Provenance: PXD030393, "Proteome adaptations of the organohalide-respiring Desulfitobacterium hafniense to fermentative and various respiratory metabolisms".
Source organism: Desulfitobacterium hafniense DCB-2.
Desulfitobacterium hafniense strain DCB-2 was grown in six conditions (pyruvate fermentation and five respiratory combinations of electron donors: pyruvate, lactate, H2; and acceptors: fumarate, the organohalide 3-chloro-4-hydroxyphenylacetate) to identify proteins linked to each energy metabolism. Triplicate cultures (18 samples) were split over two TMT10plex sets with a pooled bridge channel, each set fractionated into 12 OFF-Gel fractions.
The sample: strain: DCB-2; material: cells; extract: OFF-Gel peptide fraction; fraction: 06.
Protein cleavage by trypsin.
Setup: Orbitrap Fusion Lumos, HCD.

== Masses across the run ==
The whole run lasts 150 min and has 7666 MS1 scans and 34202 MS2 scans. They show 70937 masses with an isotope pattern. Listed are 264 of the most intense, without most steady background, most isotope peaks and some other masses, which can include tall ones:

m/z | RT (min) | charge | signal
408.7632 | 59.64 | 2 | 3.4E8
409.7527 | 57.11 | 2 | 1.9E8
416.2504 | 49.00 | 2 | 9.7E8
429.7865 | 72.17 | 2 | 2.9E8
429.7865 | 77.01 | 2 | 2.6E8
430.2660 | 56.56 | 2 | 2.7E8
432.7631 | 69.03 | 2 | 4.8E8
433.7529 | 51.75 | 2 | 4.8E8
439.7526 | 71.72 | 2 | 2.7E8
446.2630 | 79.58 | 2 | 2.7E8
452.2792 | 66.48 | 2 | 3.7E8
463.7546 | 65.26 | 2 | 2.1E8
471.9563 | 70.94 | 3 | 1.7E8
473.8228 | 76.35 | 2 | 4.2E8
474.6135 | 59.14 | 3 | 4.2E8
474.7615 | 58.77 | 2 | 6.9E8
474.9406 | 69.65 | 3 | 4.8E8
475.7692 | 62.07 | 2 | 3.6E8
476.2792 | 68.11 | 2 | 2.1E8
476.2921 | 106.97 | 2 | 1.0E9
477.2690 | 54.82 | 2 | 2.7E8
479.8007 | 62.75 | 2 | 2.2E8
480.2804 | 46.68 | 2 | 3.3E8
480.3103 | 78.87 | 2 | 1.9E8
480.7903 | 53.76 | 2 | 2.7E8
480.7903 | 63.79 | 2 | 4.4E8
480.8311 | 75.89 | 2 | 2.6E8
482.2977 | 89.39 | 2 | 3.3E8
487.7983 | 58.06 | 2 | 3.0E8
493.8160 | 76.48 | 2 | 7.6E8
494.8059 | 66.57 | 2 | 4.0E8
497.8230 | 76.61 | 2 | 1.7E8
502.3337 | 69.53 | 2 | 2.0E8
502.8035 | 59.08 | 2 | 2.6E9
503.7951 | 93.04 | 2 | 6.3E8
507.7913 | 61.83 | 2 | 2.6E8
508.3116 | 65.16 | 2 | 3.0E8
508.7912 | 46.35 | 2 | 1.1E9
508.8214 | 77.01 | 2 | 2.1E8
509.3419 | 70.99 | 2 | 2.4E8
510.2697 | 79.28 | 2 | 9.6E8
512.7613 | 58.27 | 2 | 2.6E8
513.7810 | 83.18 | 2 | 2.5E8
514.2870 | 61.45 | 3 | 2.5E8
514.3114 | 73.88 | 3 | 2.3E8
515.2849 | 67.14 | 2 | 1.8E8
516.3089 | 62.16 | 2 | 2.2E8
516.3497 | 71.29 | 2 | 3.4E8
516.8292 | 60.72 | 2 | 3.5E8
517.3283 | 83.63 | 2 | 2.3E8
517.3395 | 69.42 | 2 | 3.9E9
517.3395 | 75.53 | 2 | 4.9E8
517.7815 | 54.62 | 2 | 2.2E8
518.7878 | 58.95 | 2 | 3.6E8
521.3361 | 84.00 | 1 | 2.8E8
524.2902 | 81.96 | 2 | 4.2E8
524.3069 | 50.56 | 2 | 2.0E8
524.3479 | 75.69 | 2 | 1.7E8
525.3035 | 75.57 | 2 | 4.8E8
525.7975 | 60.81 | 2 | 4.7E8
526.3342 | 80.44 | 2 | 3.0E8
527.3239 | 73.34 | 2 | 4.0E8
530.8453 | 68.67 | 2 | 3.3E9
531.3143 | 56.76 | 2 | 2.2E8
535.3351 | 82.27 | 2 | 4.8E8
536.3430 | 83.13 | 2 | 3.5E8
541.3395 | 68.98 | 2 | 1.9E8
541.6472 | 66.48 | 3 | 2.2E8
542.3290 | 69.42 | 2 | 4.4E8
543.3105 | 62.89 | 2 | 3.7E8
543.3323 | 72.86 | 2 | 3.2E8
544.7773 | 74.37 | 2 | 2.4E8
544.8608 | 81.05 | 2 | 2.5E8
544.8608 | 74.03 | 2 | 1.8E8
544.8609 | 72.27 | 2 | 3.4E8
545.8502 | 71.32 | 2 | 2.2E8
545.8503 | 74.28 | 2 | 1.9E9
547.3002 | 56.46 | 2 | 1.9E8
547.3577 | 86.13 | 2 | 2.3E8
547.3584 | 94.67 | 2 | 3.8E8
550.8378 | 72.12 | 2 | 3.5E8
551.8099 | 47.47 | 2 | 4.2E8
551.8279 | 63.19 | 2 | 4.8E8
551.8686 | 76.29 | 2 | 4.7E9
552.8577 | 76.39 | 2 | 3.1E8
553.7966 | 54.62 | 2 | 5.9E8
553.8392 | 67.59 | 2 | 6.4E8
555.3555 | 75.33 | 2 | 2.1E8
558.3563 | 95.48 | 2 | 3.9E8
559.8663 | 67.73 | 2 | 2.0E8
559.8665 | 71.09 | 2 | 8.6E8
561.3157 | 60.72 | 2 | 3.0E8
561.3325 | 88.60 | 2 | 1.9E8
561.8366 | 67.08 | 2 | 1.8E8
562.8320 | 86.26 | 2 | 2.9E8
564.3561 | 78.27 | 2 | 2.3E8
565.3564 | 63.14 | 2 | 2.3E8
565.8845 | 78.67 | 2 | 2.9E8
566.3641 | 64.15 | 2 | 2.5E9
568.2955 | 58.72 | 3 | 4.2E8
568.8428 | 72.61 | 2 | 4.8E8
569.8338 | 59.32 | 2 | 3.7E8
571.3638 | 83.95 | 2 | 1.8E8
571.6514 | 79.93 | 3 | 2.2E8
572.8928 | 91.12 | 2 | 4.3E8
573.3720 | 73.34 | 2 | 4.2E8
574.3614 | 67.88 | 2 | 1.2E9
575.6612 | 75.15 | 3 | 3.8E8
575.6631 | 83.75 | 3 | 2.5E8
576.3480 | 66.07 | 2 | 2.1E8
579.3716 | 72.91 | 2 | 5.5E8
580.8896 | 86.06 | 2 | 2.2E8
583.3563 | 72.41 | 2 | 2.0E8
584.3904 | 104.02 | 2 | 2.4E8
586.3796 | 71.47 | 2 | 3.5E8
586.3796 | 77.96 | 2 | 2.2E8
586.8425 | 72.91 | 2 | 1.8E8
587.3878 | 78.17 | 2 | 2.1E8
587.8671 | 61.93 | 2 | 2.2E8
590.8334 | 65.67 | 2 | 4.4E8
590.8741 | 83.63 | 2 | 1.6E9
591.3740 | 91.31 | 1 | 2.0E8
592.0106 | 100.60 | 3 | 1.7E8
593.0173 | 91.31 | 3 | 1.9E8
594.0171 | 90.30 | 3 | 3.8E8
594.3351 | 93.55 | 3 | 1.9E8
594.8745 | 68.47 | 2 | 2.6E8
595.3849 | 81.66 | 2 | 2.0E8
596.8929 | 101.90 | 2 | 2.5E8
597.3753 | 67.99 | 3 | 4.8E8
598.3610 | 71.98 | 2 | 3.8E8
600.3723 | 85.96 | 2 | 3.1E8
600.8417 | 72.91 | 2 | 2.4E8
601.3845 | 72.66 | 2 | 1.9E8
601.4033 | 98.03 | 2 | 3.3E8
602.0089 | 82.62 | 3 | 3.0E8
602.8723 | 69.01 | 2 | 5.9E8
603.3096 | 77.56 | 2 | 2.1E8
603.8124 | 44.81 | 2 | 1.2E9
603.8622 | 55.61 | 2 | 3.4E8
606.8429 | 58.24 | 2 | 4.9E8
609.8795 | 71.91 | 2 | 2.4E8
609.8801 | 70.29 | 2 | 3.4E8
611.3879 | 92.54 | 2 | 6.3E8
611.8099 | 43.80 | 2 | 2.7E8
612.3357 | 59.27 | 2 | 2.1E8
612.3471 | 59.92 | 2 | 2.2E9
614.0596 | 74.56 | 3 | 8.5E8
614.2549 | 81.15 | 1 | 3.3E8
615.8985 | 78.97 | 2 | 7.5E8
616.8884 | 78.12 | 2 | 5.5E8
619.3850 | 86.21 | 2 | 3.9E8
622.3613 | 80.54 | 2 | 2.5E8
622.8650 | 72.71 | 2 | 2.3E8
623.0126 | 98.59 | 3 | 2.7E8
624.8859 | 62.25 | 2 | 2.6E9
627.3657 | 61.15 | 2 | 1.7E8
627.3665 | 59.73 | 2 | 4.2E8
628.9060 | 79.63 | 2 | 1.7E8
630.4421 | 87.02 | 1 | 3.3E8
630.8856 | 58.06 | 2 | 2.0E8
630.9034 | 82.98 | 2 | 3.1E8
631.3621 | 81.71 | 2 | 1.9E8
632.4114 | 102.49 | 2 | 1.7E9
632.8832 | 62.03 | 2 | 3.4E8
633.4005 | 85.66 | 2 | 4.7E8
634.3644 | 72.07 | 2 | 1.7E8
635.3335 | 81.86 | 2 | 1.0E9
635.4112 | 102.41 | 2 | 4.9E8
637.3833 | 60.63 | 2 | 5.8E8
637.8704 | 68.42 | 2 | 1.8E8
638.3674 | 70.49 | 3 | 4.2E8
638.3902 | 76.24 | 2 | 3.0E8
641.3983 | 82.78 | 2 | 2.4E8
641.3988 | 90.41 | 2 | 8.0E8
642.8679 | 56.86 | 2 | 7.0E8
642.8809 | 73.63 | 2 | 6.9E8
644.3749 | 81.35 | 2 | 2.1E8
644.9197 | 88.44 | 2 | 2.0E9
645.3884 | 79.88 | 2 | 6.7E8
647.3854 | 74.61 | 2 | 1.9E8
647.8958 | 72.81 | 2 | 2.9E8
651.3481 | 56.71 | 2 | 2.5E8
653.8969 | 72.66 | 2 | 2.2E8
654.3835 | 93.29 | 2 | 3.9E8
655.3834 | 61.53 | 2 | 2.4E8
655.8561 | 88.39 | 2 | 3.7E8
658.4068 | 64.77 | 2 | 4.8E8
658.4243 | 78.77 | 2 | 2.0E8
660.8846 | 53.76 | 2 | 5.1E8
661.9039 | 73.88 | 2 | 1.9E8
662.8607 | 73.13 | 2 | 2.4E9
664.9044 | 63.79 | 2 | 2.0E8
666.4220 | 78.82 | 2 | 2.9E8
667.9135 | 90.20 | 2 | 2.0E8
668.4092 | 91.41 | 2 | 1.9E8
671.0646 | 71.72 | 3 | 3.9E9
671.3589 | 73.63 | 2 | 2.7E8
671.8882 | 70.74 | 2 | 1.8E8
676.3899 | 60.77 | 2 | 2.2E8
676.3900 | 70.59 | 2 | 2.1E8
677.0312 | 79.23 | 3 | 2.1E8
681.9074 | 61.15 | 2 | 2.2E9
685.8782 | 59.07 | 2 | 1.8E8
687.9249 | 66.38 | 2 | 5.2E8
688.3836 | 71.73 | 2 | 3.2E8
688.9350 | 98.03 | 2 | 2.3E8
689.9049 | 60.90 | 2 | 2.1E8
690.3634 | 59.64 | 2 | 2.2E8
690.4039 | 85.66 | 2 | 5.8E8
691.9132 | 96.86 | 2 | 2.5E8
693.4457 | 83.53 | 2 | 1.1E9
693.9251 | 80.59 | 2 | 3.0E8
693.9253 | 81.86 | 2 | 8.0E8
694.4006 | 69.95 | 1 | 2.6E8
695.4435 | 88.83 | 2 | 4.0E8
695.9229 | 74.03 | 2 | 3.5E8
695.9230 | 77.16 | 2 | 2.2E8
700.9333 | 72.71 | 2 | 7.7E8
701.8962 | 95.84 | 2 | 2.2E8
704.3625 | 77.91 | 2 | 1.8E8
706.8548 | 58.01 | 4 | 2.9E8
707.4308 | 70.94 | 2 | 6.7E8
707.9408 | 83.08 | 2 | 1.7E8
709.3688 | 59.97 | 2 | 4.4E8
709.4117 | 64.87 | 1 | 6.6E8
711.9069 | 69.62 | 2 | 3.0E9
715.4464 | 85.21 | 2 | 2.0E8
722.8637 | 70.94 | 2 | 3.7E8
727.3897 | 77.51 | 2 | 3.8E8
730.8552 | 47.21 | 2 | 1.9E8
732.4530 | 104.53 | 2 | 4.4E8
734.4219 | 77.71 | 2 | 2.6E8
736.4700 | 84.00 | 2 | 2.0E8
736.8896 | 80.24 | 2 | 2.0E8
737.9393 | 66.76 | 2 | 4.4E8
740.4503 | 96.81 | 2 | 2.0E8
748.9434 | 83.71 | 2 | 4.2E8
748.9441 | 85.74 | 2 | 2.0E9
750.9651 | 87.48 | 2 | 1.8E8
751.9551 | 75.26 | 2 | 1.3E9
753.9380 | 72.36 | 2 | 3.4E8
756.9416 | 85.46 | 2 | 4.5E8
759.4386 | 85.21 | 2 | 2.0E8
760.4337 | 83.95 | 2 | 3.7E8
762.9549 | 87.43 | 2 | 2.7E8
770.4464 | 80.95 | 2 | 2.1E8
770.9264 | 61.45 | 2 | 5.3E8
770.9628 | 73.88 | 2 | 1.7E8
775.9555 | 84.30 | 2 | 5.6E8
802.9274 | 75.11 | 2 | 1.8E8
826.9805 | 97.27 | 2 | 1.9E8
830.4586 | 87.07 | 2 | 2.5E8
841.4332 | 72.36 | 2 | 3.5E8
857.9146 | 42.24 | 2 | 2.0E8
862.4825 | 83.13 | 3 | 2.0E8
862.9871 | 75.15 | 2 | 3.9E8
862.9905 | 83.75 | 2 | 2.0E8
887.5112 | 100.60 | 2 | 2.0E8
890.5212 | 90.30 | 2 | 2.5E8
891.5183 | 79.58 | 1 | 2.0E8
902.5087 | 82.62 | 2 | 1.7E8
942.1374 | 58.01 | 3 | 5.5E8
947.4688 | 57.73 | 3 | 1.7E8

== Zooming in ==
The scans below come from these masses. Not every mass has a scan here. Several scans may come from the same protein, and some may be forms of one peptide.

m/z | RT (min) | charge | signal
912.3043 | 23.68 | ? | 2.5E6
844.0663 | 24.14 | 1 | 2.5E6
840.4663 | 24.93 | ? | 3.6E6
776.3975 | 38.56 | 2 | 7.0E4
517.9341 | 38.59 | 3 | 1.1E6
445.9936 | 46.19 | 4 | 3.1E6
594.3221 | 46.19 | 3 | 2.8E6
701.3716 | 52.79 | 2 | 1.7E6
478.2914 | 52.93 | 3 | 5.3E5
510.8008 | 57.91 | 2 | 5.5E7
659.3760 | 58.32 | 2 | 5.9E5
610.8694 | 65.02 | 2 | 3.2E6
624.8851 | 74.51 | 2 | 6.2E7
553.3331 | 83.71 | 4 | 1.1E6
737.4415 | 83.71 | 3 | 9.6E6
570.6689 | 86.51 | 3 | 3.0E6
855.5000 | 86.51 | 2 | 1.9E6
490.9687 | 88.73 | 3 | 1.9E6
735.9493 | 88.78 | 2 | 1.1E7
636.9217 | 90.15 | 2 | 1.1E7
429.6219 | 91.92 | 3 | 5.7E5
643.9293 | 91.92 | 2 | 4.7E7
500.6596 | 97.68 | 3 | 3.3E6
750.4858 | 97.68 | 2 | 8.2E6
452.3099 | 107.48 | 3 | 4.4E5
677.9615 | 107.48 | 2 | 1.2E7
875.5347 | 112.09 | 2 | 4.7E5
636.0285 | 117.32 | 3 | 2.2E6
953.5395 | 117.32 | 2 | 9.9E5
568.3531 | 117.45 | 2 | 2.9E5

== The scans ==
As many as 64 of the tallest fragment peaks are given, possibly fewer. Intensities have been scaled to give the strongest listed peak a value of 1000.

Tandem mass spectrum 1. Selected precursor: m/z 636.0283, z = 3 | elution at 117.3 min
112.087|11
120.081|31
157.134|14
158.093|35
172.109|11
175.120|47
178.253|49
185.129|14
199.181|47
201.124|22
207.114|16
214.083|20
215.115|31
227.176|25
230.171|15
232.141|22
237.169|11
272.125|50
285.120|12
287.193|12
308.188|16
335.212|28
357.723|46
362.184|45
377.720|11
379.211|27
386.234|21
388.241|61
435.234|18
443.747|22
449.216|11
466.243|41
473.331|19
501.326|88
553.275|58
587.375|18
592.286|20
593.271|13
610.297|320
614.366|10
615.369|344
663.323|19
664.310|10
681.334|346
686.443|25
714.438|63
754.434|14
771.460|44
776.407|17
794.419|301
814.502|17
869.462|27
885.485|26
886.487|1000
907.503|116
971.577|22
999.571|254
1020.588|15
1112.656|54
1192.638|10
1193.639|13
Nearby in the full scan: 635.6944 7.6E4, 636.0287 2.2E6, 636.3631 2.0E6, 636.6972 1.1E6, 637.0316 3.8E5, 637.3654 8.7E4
Annotation: y1 (175.120) | y2 (232.141) | y3 (379.211) | y4 (466.243) | y5 (553.275) | y6 (610.297) | y7 (681.334) | y8 (794.419) | y9 (907.503) | y10 (1020.588) | y12 (1192.638) | b1 (287.193) | b2 (388.241) | b3 (501.326) | b4 (615.369) | b5 (714.438) | b6 (771.460) | b7 (886.487) | b8 (999.571) | b9 (1112.656) | y1-NH3 (158.093) | y2-NH3 (215.115) | y3-NH3 (362.184) | y4-NH3 (449.216) | y6-H2O (592.286) | y6-NH3 (593.271) | y7-H2O (663.323) | y7-NH3 (664.310) | y8-H2O (776.407) | b6-NH3 (754.434) | b7-NH3 (869.462) | a3 (473.331) | a4 (587.375) | a5 (686.443) | a8 (971.577) | internal-LA-CO (157.134) | internal-LA (185.129) | internal-II-CO (199.181) | internal-II (227.176) | internal-VGD (272.125) | immonium R-NH3 (112.087) | immonium F (120.081) | tag ion (230.171) | y12 isotope (1193.639)
Candidate peptides:
* [+229.1629]-GTLNVGDIILAGSSFGR (prob. 0.99)

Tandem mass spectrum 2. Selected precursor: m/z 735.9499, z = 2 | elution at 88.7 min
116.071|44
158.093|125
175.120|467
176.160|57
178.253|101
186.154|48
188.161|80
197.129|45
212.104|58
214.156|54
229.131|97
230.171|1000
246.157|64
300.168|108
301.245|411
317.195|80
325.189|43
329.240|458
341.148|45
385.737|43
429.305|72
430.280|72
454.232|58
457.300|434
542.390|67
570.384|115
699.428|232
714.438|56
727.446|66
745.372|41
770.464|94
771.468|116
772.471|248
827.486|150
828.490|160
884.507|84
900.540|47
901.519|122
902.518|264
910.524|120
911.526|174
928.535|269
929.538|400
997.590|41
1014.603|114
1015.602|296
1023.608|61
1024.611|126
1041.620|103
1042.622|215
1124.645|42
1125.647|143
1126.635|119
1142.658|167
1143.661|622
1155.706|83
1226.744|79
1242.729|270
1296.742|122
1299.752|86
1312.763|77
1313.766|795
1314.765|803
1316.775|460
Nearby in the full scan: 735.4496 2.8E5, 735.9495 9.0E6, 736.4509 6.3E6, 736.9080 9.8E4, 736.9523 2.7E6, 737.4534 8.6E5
Annotation: y1 (175.120) | y2 (246.157) | y3 (317.195) | y4 (430.280) | y8 (772.471) | y9 (901.519) | y10 (1014.603) | y11 (1142.658) | b1 (329.240) | b2 (457.300) | b3 (570.384) | b4 (699.428) | b5 (770.464) | b6 (827.486) | b7 (928.535) | b8 (1041.620) | y1-NH3 (158.093) | y2-NH3 (229.131) | y3-NH3 (300.168) | y11-H2O (1124.645) | b7-H2O (910.524) | b8-H2O (1023.608) | a1 (301.245) | a2 (429.305) | a3 (542.390) | a7 (900.540) | tag ion (230.171) | b6 isotope (828.490)
Candidate peptides:
* [+229.1629]-VQIEAGTIIAAR (prob. 0.99)

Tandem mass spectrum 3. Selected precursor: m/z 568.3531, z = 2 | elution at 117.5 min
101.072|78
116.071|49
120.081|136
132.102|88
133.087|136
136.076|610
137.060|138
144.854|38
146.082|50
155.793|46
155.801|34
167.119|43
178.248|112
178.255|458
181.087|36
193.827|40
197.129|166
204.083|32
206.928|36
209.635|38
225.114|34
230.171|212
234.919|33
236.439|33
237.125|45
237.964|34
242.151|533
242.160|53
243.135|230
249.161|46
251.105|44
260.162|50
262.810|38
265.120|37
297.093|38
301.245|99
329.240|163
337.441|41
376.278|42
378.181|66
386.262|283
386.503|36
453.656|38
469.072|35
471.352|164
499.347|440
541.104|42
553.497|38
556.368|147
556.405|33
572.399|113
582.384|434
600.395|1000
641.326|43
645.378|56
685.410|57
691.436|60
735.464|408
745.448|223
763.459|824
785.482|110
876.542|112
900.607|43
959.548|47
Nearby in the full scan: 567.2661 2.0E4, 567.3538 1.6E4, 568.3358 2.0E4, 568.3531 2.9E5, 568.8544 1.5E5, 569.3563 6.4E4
Annotation: y1 (132.102) | y2 (260.162) | b1 (329.240) | b2 (386.262) | b3 (499.347) | b4 (600.395) | b5 (763.459) | b6 (876.542) | y2-H2O (242.151) | y2-NH3 (243.135) | b4-H2O (582.384) | b5-H2O (745.448) | a1 (301.245) | a3 (471.352) | a4 (572.399) | a5 (735.464) | internal-TY-CO (237.125) | internal-TY (265.120) | immonium Q (101.072) | immonium Y (136.076) | tag ion (230.171)
Candidate peptides:
* [+229.1629]-VGITYLQL (prob. 0.99)

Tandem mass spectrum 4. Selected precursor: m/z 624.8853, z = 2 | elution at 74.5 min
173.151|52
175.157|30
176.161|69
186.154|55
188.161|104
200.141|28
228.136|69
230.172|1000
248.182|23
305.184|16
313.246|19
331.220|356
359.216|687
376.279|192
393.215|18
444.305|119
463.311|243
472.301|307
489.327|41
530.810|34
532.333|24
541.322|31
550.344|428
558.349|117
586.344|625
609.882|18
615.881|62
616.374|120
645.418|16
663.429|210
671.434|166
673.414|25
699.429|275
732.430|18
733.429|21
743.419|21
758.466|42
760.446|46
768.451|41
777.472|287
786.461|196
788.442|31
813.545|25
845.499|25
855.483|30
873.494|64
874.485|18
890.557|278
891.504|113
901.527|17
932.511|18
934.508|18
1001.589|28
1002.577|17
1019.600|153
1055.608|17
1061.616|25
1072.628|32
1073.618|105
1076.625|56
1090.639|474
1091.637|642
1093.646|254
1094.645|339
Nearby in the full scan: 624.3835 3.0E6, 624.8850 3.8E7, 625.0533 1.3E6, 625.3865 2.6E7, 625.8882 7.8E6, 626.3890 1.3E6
Annotation: y1 (376.279) | y2 (463.311) | y3 (550.344) | y4 (663.429) | y5 (777.472) | y6 (890.557) | b1 (359.216) | b2 (472.301) | b3 (586.344) | b4 (699.429) | b5 (786.461) | b6 (873.494) | y3-H2O (532.333) | y4-H2O (645.418) | y5-NH3 (760.446) | b5-H2O (768.451) | b6-H2O (855.483) | a1 (331.220) | a2 (444.305) | a3 (558.349) | a4 (671.434) | a5 (758.466) | a6 (845.499) | precursor-H2O 2+ (615.881) | precursor-NH3 2+ (616.374) | internal-LN-CO (200.141) | internal-LN (228.136) | tag ion (230.172)
Candidate peptides:
* [+229.1629]-ELNLSSK[+229.1629] (prob. 0.99)

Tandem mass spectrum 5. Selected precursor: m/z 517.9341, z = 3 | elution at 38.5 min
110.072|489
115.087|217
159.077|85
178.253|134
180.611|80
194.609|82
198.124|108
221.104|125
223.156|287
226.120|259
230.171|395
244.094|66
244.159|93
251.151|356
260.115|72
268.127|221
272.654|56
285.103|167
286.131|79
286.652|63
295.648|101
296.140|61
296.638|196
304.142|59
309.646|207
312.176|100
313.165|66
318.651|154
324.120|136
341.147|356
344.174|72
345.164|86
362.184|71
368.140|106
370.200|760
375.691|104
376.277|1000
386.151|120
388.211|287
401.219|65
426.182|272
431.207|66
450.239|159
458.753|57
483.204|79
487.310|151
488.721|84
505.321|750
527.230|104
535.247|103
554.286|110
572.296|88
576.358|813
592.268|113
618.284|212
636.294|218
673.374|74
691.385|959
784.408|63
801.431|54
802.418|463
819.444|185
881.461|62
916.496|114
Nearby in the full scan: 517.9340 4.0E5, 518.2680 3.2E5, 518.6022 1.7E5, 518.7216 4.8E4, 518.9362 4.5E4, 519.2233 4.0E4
Annotation: y1 (376.277) | y2 (505.321) | y3 (576.358) | y4 (691.385) | y5 (819.444) | y6 (916.496) | y6 2+ (458.753) | b2 (251.151) | b3 (388.211) | b3 2+ (194.609) | b4 (535.247) | b4 2+ (268.127) | b5 (636.294) | b5 2+ (318.651) | b7 2+ (431.207) | b8 2+ (488.721) | y2-H2O (487.310) | y2-H2O 2+ (244.159) | y4-H2O (673.374) | y5-H2O (801.431) | y5-NH3 (802.418) | y5-H2O 2+ (401.219) | y6-NH3 2+ (450.239) | b3-H2O (370.200) | b5-CH4SO (572.296) | b5-H2O (618.284) | b5-H2O 2+ (309.646) | a2 (223.156) | internal-PQ-CO (198.124) | internal-PQ (226.120) | internal-QD (244.094) | internal-HM[+15.9949] (285.103) | internal-PQD (341.147) | internal-HM[+15.9949]T-H2O (368.140) | internal-HM[+15.9949]T (386.151) | internal-HM[+15.9949]TP (483.204) | immonium H (110.072) | tag ion (230.171)
Candidate peptides:
* HIHM[+15.9949]TPQDAEK[+229.1629] (prob. 0.99)

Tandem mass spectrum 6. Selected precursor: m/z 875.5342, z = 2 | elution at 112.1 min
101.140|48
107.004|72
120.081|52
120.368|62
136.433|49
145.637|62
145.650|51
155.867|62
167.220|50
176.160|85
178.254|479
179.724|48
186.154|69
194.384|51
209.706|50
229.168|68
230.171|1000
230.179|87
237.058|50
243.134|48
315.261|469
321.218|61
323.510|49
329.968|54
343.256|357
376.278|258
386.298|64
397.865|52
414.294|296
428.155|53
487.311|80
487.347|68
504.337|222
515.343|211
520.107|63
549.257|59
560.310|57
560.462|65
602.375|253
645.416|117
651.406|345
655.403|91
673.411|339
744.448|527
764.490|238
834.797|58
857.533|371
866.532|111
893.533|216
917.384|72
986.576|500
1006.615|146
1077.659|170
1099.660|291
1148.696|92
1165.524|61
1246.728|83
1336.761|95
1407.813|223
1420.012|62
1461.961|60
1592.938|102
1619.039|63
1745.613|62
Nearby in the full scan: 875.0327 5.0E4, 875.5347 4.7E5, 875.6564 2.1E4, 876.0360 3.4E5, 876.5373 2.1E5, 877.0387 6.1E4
Annotation: y1 (376.278) | y2 (504.337) | y3 (651.406) | y4 (764.490) | y5 (893.533) | y6 (1006.615) | y7 (1077.659) | y8 (1148.696) | y11 (1407.813) | b1 (343.256) | b2 (414.294) | b3 (515.343) | b4 (602.375) | b5 (673.411) | b6 (744.448) | b7 (857.533) | b8 (986.576) | b9 (1099.660) | b10 (1246.728) | y2-NH3 (487.311) | b5-H2O (655.403) | a1 (315.261) | a2 (386.298) | a3 (487.347) | a5 (645.416) | precursor-H2O 2+ (866.532) | internal-LE (243.134) | immonium F (120.081) | tag ion (230.171)
Candidate peptides:
* [+229.1629]-IATSAALELFQK[+229.1629] (prob. 0.99)

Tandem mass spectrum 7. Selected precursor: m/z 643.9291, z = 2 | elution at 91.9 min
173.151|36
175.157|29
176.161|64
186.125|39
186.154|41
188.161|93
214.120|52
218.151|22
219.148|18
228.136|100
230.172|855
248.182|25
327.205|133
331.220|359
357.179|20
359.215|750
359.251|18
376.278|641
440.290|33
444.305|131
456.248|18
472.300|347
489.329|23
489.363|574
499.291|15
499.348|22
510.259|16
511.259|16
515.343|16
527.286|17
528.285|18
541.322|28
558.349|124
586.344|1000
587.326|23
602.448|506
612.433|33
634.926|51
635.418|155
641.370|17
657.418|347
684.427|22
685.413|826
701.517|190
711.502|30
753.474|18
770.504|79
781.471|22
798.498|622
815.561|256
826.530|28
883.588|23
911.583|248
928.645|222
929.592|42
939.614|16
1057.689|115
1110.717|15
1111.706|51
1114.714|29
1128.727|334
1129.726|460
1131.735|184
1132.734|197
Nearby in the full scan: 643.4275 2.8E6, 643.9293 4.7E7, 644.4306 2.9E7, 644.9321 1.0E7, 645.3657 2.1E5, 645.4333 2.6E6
Annotation: y1 (376.278) | y2 (489.363) | y3 (602.448) | y4 (701.517) | y5 (815.561) | y6 (928.645) | b1 (359.215) | b2 (472.300) | b3 (586.344) | b4 (685.413) | b5 (798.498) | b6 (911.583) | y1-NH3 (359.251) | b5-NH3 (781.471) | a1 (331.220) | a2 (444.305) | a3 (558.349) | a4 (657.418) | a5 (770.504) | a6 (883.588) | precursor-H2O 2+ (634.926) | precursor-NH3 2+ (635.418) | internal-NV-CO (186.125) | internal-NV (214.120) | internal-LN (228.136) | internal-LNV (327.205) | internal-LNVI (440.290) | tag ion (230.172)
Candidate peptides:
* [+229.1629]-ELNVIIK[+229.1629] (prob. 0.99)

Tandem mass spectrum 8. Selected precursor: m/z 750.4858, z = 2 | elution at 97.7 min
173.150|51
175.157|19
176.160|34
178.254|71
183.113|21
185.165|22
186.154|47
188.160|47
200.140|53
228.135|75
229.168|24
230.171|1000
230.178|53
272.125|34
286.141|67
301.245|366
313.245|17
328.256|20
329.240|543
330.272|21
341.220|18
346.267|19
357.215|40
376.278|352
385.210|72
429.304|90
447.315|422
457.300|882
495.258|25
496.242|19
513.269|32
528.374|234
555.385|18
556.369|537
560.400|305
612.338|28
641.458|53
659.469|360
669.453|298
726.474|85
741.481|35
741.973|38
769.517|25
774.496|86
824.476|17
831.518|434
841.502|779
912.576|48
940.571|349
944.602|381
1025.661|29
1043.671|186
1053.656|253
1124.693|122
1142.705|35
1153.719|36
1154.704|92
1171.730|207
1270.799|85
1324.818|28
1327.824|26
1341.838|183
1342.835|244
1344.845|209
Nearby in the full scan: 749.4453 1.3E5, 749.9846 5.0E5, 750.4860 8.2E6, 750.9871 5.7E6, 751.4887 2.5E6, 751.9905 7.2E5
Annotation: y1 (376.278) | y2 (447.315) | y3 (560.400) | y4 (659.469) | y5 (774.496) | y6 (831.518) | y7 (944.602) | y8 (1043.671) | y9 (1171.730) | b1 (329.240) | b2 (457.300) | b3 (556.369) | b4 (669.453) | b5 (726.474) | b6 (841.502) | b7 (940.571) | b8 (1053.656) | b9 (1124.693) | y4-H2O (641.458) | y8-H2O (1025.661) | y9-H2O (1153.719) | y9-NH3 (1154.704) | b6-NH3 (824.476) | a1 (301.245) | a2 (429.304) | a3 (528.374) | a7 (912.576) | precursor-H2O 2+ (741.481) | precursor-NH3 2+ (741.973) | internal-QV-CO (200.140) | internal-QV (228.135) | internal-GDV (272.125) | internal-IGD (286.141) | internal-QVI (341.220) | internal-VIGD (385.210) | tag ion (230.171)
Candidate peptides:
* [+229.1629]-VQVIGDVIAK[+229.1629] (prob. 0.99)

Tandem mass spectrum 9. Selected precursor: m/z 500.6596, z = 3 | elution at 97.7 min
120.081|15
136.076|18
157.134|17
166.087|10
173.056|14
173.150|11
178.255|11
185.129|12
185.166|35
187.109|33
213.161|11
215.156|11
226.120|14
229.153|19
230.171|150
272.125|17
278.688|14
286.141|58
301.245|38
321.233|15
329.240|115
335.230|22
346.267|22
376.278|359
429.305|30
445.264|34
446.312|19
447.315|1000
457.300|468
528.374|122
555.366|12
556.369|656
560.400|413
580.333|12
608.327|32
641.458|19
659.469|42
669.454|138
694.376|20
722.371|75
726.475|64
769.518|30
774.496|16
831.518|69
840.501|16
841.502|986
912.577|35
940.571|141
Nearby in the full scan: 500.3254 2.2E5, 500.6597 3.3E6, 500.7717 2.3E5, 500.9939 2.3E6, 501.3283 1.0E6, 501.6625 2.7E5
Same neutral mass as scan 8, at another charge and at about the same time. Recurring here: scan 8's b6, b7, y1, y2, y3, y4, y5 and y6.
Annotation: y1 (376.278) | y2 (447.315) | y3 (560.400) | y4 (659.469) | y5 (774.496) | y6 (831.518) | b1 (329.240) | b2 (457.300) | b3 (556.369) | b4 (669.454) | b5 (726.475) | b6 (841.502) | b7 (940.571) | y4-H2O (641.458) | a1 (301.245) | a2 (429.305) | a3 (528.374) | a7 (912.577) | internal-IA-CO (157.134) | internal-GD (173.056) | internal-IA (185.129) | internal-VI-CO (185.166) | internal-VI (213.161) | internal-GDV (272.125) | internal-IGD (286.141) | tag ion (230.171)
Candidate peptides:
* [+229.1629]-VQVIGDVIAK[+229.1629] (prob. 0.99)

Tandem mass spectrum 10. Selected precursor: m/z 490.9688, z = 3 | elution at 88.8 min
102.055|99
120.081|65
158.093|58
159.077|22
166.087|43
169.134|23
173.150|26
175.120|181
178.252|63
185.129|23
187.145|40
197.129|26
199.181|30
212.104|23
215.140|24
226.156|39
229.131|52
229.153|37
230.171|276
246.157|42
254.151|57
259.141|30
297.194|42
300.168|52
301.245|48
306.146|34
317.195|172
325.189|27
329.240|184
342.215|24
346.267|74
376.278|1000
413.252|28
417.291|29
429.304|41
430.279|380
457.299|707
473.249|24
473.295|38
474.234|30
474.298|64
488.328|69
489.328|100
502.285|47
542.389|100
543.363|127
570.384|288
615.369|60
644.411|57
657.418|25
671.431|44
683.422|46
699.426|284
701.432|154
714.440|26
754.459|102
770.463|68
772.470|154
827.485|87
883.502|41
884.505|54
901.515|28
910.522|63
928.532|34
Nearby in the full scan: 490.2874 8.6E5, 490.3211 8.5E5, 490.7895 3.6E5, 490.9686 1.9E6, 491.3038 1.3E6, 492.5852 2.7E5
The same neutral mass as scan 2, in a different charge state and at about the same time. The peaks in common include scan 2's b6, b7, y1, y2, y3, y4, y8 and y9.
Annotation: y1 (175.120) | y2 (246.157) | y3 (317.195) | y4 (430.279) | y5 (543.363) | y6 (644.411) | y7 (701.432) | y8 (772.470) | y9 (901.515) | b1 (329.240) | b2 (457.299) | b3 (570.384) | b4 (699.426) | b5 (770.463) | b6 (827.485) | b7 (928.532) | y1-NH3 (158.093) | y2-NH3 (229.131) | y3-NH3 (300.168) | y4-NH3 (413.252) | y7-H2O (683.422) | y7-H2O 2+ (342.215) | y8-H2O (754.459) | y9-H2O (883.502) | b7-H2O (910.522) | a1 (301.245) | a2 (429.304) | a3 (542.389) | a4 (671.431) | internal-GT (159.077) | internal-IA (185.129) | internal-TI-CO (187.145) | internal-TI-H2O (197.129) | internal-TI (215.140) | immonium E (102.055) | tag ion (230.171)
Candidate peptides:
* [+229.1629]-VQIEAGTIIAAR (prob. 0.99)

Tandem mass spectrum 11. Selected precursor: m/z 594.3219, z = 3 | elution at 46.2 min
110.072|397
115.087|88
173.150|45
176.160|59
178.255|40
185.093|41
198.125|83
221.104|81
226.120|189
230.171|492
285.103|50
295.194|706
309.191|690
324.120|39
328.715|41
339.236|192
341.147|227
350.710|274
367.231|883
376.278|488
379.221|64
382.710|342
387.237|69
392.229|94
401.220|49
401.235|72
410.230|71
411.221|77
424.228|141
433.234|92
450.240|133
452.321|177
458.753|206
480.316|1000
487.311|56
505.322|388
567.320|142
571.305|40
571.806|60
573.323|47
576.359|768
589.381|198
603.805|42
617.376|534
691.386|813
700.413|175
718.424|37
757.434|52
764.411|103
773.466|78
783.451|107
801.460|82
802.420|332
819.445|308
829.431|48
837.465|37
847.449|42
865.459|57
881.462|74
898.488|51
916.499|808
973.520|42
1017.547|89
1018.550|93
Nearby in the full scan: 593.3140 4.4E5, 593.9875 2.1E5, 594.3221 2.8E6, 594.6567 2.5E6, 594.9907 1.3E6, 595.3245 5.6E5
Relative to scan 5, this peptide measures about 229.16 Da heavier. Recurring here: that scan's y1, y2, y3, y4, y5, y6 and y6 2+. Shifted by that mass, divided by the ion's charge: that scan's b2 to 480.316, b3 to 617.376, b3 2+ to 309.191, b4 to 764.411, b4 2+ to 382.710.
Annotation: y1 (376.278) | y2 (505.322) | y3 (576.359) | y4 (691.386) | y5 (819.445) | y5 2+ (410.230) | y6 (916.499) | y6 2+ (458.753) | y7 (1017.547) | b1 (367.231) | b2 (480.316) | b3 (617.376) | b3 2+ (309.191) | b4 (764.411) | b4 2+ (382.710) | b5 (865.459) | b5 2+ (433.234) | y2-H2O (487.311) | y5-NH3 (802.420) | y5-H2O 2+ (401.220) | y6-H2O (898.488) | y6-NH3 2+ (450.240) | b4-CH4SO (700.413) | b5-CH4SO (801.460) | b5-H2O (847.449) | b5-H2O 2+ (424.228) | a1 (339.236) | a2 (452.321) | a3 (589.381) | a5 (837.465) | internal-PQ-CO (198.125) | internal-PQ (226.120) | internal-HM[+15.9949] (285.103) | internal-PQD (341.147) | immonium H (110.072) | tag ion (230.171) | y7 isotope (1018.550)
Candidate peptides:
* [+229.1629]-HIHM[+15.9949]TPQDAEK[+229.1629] (prob. 0.99)

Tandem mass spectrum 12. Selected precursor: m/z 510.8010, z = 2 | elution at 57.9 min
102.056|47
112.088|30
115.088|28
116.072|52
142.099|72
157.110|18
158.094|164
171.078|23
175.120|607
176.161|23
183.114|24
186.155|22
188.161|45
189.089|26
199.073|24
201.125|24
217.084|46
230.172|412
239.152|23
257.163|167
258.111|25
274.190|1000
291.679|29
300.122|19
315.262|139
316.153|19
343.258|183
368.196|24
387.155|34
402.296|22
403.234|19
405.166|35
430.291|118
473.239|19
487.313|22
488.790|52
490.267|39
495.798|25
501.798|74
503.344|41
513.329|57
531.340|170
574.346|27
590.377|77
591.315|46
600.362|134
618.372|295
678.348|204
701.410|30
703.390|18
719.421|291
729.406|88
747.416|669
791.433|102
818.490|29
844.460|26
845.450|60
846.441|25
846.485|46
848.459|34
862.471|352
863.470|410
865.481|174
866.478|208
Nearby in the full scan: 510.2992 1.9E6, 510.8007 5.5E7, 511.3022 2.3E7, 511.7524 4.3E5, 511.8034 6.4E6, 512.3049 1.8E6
Annotation: y1 (175.120) | y2 (274.190) | y3 (403.234) | y4 (490.267) | y5 (591.315) | y6 (678.348) | b1 (343.258) | b2 (430.291) | b3 (531.340) | b4 (618.372) | b5 (747.416) | b6 (846.485) | y1-H2O (157.110) | y1-NH3 (158.094) | y2-NH3 (257.163) | y4-NH3 (473.239) | b3-H2O (513.329) | b4-H2O (600.362) | b5-H2O (729.406) | a1 (315.262) | a2 (402.296) | a3 (503.344) | a4 (590.377) | a5 (719.421) | a6 (818.490) | precursor-H2O 2+ (501.798) | internal-ST-H2O (171.078) | internal-ST (189.089) | internal-SE-H2O (199.073) | internal-SE (217.084) | internal-SEV (316.153) | internal-STSE (405.166) | immonium E (102.056) | immonium R-NH3 (112.088) | tag ion (230.172)
Candidate peptides:
* [+229.1629]-LSTSEVR (prob. 0.99)

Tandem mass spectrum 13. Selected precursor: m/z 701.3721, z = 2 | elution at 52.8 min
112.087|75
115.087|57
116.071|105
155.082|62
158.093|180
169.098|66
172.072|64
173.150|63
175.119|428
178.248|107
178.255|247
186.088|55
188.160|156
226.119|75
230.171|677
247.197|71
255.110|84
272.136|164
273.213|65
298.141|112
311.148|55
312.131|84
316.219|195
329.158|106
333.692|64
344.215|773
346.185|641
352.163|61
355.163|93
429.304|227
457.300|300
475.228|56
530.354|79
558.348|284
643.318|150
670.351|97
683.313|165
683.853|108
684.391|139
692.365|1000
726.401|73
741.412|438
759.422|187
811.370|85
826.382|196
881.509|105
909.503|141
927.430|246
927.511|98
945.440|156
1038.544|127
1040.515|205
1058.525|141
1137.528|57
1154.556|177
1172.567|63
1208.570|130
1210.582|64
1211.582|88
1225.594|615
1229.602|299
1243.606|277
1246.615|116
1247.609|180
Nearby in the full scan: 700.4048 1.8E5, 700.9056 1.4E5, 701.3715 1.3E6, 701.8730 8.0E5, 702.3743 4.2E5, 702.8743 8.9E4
Annotation: no assignments
Candidate peptides: unassigned

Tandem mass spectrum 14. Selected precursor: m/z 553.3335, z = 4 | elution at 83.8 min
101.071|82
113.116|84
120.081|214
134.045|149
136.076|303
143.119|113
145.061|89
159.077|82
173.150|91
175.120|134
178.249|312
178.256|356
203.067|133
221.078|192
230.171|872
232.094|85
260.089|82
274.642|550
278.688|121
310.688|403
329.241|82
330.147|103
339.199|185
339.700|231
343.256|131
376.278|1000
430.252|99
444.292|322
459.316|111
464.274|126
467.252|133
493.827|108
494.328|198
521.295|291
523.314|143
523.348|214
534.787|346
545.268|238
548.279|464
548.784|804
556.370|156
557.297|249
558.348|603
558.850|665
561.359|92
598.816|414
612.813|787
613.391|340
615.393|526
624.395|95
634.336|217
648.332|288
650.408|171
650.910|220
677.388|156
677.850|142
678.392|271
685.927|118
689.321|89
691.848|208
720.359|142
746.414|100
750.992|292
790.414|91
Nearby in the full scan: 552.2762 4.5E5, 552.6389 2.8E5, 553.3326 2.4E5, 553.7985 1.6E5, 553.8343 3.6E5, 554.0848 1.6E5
Annotation: y1 (376.278) | y2 (523.348) | y3 (624.395) | b4 2+ (444.292) | b5 2+ (493.827) | b6 2+ (558.348) | b8 2+ (650.408) | b9 2+ (685.927) | immonium Q (101.071) | immonium F (120.081) | tag ion (230.171) | b6 2+ isotope (558.850) | b8 2+ isotope (650.910)
Candidate peptides:
* [+229.1629]-K[+229.1629]ATQVELAATDTFK[+229.1629] (prob. 0.99)

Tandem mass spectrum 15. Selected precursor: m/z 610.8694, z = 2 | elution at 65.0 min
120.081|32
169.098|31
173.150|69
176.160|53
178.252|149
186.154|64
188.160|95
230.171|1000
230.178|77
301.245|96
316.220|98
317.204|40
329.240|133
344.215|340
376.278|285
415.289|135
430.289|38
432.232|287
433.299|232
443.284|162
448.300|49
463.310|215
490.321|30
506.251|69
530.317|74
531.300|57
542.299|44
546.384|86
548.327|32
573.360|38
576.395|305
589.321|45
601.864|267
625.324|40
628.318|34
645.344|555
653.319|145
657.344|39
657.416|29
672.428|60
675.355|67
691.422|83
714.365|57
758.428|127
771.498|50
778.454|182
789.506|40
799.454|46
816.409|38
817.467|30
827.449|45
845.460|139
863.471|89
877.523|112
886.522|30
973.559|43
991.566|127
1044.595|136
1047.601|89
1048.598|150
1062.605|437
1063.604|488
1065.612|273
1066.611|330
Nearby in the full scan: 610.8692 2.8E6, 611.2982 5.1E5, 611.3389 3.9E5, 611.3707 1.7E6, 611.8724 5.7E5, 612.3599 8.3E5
Annotation: y1 (376.278) | y2 (463.310) | y3 (576.395) | y4 (691.422) | y5 (778.454) | y6 (877.523) | b1 (344.215) | b2 (443.284) | b3 (530.317) | b4 (645.344) | b5 (758.428) | b6 (845.460) | b4-NH3 (628.318) | b6-H2O (827.449) | a1 (316.220) | a2 (415.289) | a6 (817.467) | precursor-H2O 2+ (601.864) | tag ion (230.171)
Candidate peptides:
* [+229.1629]-NVSDISK[+229.1629] (prob. 0.99)

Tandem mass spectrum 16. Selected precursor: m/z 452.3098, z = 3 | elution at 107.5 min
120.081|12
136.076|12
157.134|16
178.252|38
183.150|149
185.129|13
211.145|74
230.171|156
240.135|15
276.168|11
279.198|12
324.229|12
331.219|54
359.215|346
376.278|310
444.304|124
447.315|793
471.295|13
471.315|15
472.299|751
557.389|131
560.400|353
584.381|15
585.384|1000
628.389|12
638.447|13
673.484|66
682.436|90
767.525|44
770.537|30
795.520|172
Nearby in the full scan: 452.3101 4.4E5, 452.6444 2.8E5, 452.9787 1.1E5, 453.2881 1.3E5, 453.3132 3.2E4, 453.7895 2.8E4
Annotation: y1 (376.278) | y2 (447.315) | y3 (560.400) | y4 (673.484) | y5 (770.537) | b1 (359.215) | b2 (472.299) | b3 (585.384) | b4 (682.436) | b5 (795.520) | a1 (331.219) | a2 (444.304) | a3 (557.389) | a5 (767.525) | internal-IA-CO (157.134) | internal-IP-CO (183.150) | internal-IA (185.129) | internal-IP (211.145) | internal-LIP (324.229) | tag ion (230.171)
Candidate peptides:
* [+229.1629]-ELIPLIAK[+229.1629] (prob. 0.99)

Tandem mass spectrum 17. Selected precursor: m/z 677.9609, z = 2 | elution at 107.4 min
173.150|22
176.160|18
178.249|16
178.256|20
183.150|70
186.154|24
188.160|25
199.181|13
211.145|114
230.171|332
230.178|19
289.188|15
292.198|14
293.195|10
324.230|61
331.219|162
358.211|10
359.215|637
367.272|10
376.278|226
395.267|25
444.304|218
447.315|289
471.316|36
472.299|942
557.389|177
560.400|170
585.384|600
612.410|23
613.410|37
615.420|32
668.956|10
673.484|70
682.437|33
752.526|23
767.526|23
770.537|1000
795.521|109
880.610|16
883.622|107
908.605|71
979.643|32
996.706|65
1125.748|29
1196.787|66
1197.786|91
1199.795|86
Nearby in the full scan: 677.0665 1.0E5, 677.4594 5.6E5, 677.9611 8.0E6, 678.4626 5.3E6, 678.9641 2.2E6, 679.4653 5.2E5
Same neutral mass as scan 16, at another charge and at about the same time. Shared peaks include scan 16's b3, b4, b5, y1, y2, y3, y4 and y5.
Annotation: y1 (376.278) | y2 (447.315) | y3 (560.400) | y4 (673.484) | y5 (770.537) | y6 (883.622) | y7 (996.706) | b1 (359.215) | b2 (472.299) | b3 (585.384) | b4 (682.437) | b5 (795.521) | b6 (908.605) | b7 (979.643) | a1 (331.219) | a2 (444.304) | a3 (557.389) | a5 (767.526) | a6 (880.610) | precursor-H2O 2+ (668.956) | internal-IP-CO (183.150) | internal-IP (211.145) | internal-LIP (324.230) | internal-PLIA (395.267) | tag ion (230.171)
Candidate peptides:
* [+229.1629]-ELIPLIAK[+229.1629] (prob. 0.99)

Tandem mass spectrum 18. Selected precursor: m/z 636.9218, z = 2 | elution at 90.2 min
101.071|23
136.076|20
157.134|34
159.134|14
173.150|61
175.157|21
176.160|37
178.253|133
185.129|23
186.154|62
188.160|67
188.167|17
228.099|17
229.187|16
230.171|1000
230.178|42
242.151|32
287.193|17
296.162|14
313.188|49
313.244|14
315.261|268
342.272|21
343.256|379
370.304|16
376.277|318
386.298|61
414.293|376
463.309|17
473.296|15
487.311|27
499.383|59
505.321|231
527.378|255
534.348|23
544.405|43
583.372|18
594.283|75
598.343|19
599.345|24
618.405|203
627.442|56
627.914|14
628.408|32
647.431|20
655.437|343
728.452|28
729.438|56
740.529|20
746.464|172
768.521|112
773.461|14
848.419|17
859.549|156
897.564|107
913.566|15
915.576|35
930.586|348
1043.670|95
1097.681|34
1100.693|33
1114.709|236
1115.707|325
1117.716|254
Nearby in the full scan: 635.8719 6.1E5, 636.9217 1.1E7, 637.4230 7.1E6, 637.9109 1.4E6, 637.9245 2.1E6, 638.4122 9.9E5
Annotation: y1 (376.277) | y2 (505.321) | y3 (618.405) | y4 (746.464) | y5 (859.549) | y6 (930.586) | b1 (343.256) | b2 (414.293) | b3 (527.378) | b4 (655.437) | b5 (768.521) | b6 (897.564) | y2-H2O (487.311) | y4-H2O (728.452) | y4-NH3 (729.438) | y6-NH3 (913.566) | a1 (315.261) | a2 (386.298) | a3 (499.383) | a4 (627.442) | a5 (740.529) | precursor-H2O 2+ (627.914) | precursor-NH3 2+ (628.408) | internal-AL-CO (157.134) | internal-AL (185.129) | internal-LQ (242.151) | internal-ALQ (313.188) | immonium Q (101.071) | tag ion (230.171)
Candidate peptides:
* [+229.1629]-IALQIEK[+229.1629] (prob. 0.99)

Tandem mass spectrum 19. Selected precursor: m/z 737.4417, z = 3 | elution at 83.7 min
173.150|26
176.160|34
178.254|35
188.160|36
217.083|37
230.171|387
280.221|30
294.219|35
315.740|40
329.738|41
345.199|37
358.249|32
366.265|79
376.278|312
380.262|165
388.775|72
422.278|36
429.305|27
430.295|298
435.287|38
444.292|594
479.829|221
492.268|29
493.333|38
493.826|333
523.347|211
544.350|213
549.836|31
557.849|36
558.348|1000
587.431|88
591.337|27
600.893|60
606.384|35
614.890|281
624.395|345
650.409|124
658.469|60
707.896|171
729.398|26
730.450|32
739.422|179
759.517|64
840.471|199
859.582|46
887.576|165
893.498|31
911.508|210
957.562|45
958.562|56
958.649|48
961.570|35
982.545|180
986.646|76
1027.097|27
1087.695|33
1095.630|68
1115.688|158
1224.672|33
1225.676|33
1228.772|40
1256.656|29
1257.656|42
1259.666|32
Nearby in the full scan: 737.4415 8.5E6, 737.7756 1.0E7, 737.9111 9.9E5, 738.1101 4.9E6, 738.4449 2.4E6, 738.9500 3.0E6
Same neutral mass as scan 14, at another charge and at about the same time. Shared peaks include that scan's b4 2+, b5 2+, b6 2+, b8 2+, y1, y2 and y3.
Annotation: y1 (376.278) | y2 (523.347) | y3 (624.395) | y4 (739.422) | y5 (840.471) | y6 (911.508) | y7 (982.545) | y8 (1095.630) | y9 (1224.672) | b1 (587.431) | b1 2+ (294.219) | b2 (658.469) | b2 2+ (329.738) | b3 (759.517) | b3 2+ (380.262) | b4 (887.576) | b4 2+ (444.292) | b5 (986.646) | b5 2+ (493.826) | b6 (1115.688) | b6 2+ (558.348) | b7 (1228.772) | b7 2+ (614.890) | b8 2+ (650.409) | y3-H2O (606.384) | y6-H2O (893.498) | b4-H2O 2+ (435.287) | b6-NH3 2+ (549.836) | a4 (859.582) | a5 (958.649) | a6 (1087.695) | internal-TD (217.083) | tag ion (230.171) | y9 isotope (1225.676)
Candidate peptides:
* [+229.1629]-K[+229.1629]ATQVELAATDTFK[+229.1629] (prob. 0.99)

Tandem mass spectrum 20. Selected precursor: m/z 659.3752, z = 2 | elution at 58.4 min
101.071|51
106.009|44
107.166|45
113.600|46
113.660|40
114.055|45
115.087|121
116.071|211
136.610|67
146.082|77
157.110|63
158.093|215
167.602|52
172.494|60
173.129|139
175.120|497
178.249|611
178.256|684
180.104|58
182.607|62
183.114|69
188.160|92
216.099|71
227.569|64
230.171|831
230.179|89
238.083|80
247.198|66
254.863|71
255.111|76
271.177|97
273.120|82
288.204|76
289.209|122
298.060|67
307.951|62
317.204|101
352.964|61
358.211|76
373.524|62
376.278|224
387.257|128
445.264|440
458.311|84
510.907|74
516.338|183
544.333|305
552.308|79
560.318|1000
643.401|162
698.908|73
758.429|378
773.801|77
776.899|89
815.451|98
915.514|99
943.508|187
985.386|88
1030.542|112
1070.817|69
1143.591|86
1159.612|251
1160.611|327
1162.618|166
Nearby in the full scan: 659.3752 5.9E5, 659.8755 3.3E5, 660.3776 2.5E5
Annotation: y1 (175.120) | y2 (288.204) | y5 (560.318) | b1 (317.204) | b2 (445.264) | b3 (544.333) | b4 (643.401) | b5 (758.429) | b6 (815.451) | b7 (943.508) | b8 (1030.542) | y1-H2O (157.110) | y1-NH3 (158.093) | y2-NH3 (271.177) | y3-NH3 (358.211) | a1 (289.209) | a3 (516.338) | a7 (915.514) | internal-GQS-H2O (255.111) | internal-GQS (273.120) | immonium Q (101.071) | tag ion (230.171)
Candidate peptides:
* [+229.1629]-SQVVDGQSIR (prob. 0.99)

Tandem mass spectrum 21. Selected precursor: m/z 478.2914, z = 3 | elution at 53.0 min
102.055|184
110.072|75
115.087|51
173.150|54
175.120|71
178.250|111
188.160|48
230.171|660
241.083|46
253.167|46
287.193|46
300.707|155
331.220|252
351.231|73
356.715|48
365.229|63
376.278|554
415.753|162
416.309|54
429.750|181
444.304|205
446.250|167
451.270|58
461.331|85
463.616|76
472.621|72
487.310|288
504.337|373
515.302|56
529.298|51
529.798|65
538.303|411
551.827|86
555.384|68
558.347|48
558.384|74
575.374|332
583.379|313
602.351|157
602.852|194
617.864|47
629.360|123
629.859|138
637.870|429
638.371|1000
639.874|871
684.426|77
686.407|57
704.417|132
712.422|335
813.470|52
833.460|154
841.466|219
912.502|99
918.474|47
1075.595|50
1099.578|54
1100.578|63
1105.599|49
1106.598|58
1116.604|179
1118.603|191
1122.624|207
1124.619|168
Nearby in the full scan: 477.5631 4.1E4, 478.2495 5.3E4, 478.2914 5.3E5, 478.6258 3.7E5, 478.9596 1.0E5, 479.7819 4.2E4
Annotation: y1 (376.278) | y2 (504.337) | y3 (575.374) | y4 (704.417) | y5 (833.460) | y7 2+ (551.827) | b1 (331.220) | b2 (444.304) | b3 2+ (300.707) | b4 2+ (365.229) | b5 2+ (429.750) | b7 2+ (529.298) | y2-NH3 (487.310) | y3-NH3 (558.347) | y4-H2O (686.407) | b3-NH3 (583.379) | b4-NH3 (712.422) | b4-NH3 2+ (356.715) | b5-NH3 (841.466) | b6-NH3 (912.502) | a2 (416.309) | precursor-NH3 3+ (472.621) | immonium E (102.055) | tag ion (230.171) | b7 2+ isotope (529.798)
Candidate peptides:
* [+229.1629]-TLREEAQK[+229.1629] (prob. 0.99)

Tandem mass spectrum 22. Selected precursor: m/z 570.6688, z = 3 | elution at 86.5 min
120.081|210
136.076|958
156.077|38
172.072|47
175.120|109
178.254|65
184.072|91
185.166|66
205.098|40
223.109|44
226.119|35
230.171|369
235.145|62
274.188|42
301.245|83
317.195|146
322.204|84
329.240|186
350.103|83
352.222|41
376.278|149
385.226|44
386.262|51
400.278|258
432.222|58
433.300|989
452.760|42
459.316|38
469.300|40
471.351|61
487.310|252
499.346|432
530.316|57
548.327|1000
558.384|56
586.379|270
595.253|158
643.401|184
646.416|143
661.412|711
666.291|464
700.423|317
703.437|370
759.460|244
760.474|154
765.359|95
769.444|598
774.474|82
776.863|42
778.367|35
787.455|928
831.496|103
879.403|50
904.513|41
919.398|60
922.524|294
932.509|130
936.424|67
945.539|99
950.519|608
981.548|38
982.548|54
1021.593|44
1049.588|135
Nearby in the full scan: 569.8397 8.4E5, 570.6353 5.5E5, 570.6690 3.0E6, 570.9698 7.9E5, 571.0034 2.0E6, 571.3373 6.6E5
Annotation: y1 (376.278) | y2 (433.300) | y3 (548.327) | y4 (661.412) | y5 (760.474) | b1 (329.240) | b2 (386.262) | b3 (487.310) | b4 (586.379) | b5 (643.401) | b6 (700.423) | b7 (787.455) | b8 (950.519) | b9 (1049.588) | y3-H2O (530.316) | b3-H2O (469.300) | b7-H2O (769.444) | b8-H2O (932.509) | a1 (301.245) | a3 (459.316) | a4 (558.384) | a7 (759.460) | a8 (922.524) | a9 (1021.593) | immonium Y (136.076) | tag ion (230.171)
Candidate peptides:
* [+229.1629]-VGTVGGSYVLN[+0.9840]GK[+229.1629] (prob. 0.99)

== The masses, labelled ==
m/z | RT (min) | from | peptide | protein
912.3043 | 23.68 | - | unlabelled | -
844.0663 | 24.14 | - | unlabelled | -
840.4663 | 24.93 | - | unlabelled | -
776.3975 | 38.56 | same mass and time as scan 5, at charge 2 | HIHM[+15.9949]TPQDAEK[+229.1629] | Phosphate propanoyltransferase (B8FT28)
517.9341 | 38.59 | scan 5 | HIHM[+15.9949]TPQDAEK[+229.1629] | Phosphate propanoyltransferase (B8FT28)
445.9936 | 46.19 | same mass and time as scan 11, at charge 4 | [+229.1629]-HIHM[+15.9949]TPQDAEK[+229.1629] | Phosphate propanoyltransferase (B8FT28)
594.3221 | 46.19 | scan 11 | [+229.1629]-HIHM[+15.9949]TPQDAEK[+229.1629] | Phosphate propanoyltransferase (B8FT28)
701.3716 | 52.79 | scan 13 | unlabelled | -
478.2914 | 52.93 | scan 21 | [+229.1629]-TLREEAQK[+229.1629] | Pyruvate kinase (B8FWG8)
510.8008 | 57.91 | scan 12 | [+229.1629]-LSTSEVR | infB
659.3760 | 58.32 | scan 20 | [+229.1629]-SQVVDGQSIR | Methyltransferase FkbM family (B8FTU0)
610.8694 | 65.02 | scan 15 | [+229.1629]-NVSDISK[+229.1629] | Metal dependent phosphohydrolase (B8FUL4)
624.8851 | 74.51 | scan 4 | [+229.1629]-ELNLSSK[+229.1629] | infB
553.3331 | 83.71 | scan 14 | [+229.1629]-K[+229.1629]ATQVELAATDTFK[+229.1629] | Phosphate propanoyltransferase (B8FT28)
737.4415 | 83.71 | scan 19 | [+229.1629]-K[+229.1629]ATQVELAATDTFK[+229.1629] | Phosphate propanoyltransferase (B8FT28)
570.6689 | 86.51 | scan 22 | [+229.1629]-VGTVGGSYVLN[+0.9840]GK[+229.1629] | infB
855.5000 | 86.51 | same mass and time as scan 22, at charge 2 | [+229.1629]-VGTVGGSYVLN[+0.9840]GK[+229.1629] | infB
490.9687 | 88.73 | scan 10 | [+229.1629]-VQIEAGTIIAAR | Phosphate propanoyltransferase (B8FT28)
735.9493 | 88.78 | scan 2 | [+229.1629]-VQIEAGTIIAAR | Phosphate propanoyltransferase (B8FT28)
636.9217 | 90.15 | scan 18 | [+229.1629]-IALQIEK[+229.1629] | Pyruvate kinase (B8FWG8)
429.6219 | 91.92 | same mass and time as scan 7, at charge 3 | [+229.1629]-ELNVIIK[+229.1629] | infB
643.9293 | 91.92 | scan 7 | [+229.1629]-ELNVIIK[+229.1629] | infB
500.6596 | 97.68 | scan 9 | [+229.1629]-VQVIGDVIAK[+229.1629] | Pyruvate kinase (B8FWG8)
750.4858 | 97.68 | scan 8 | [+229.1629]-VQVIGDVIAK[+229.1629] | Pyruvate kinase (B8FWG8)
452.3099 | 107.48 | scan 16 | [+229.1629]-ELIPLIAK[+229.1629] | Pyruvate kinase (B8FWG8)
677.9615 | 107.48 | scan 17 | [+229.1629]-ELIPLIAK[+229.1629] | Pyruvate kinase (B8FWG8)
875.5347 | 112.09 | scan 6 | [+229.1629]-IATSAALELFQK[+229.1629] | Pyruvate kinase (B8FWG8)
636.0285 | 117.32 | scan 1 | [+229.1629]-GTLNVGDIILAGSSFGR | infB
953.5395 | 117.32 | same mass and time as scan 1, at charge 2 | [+229.1629]-GTLNVGDIILAGSSFGR | infB
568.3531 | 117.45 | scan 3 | [+229.1629]-VGITYLQL | Pyruvate kinase (B8FWG8)

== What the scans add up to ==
- Scans 1, 4, 7, 12 and 22: 5 peptides of Translation initiation factor IF-2 (infB, Q24UI6). These scans cover residues 11-17, 671-687, 770-776, 793-799 and 891-903 of its 971 residues.
- Scans 2, 5, 10, 11, 14 and 19: 3 peptides of Phosphate propanoyltransferase (Dhaf_4034, B8FT28). These scans cover residues 70-83 and 111-133 of its 192 residues.
- Scans 3, 6, 8, 9, 16, 17, 18 and 21: 6 peptides of Pyruvate kinase (Dhaf_2755, B8FWG8). These scans cover residues 49-56, 105-112, 329-335, 463-472, 487-498 and 510-517 of its 577 residues.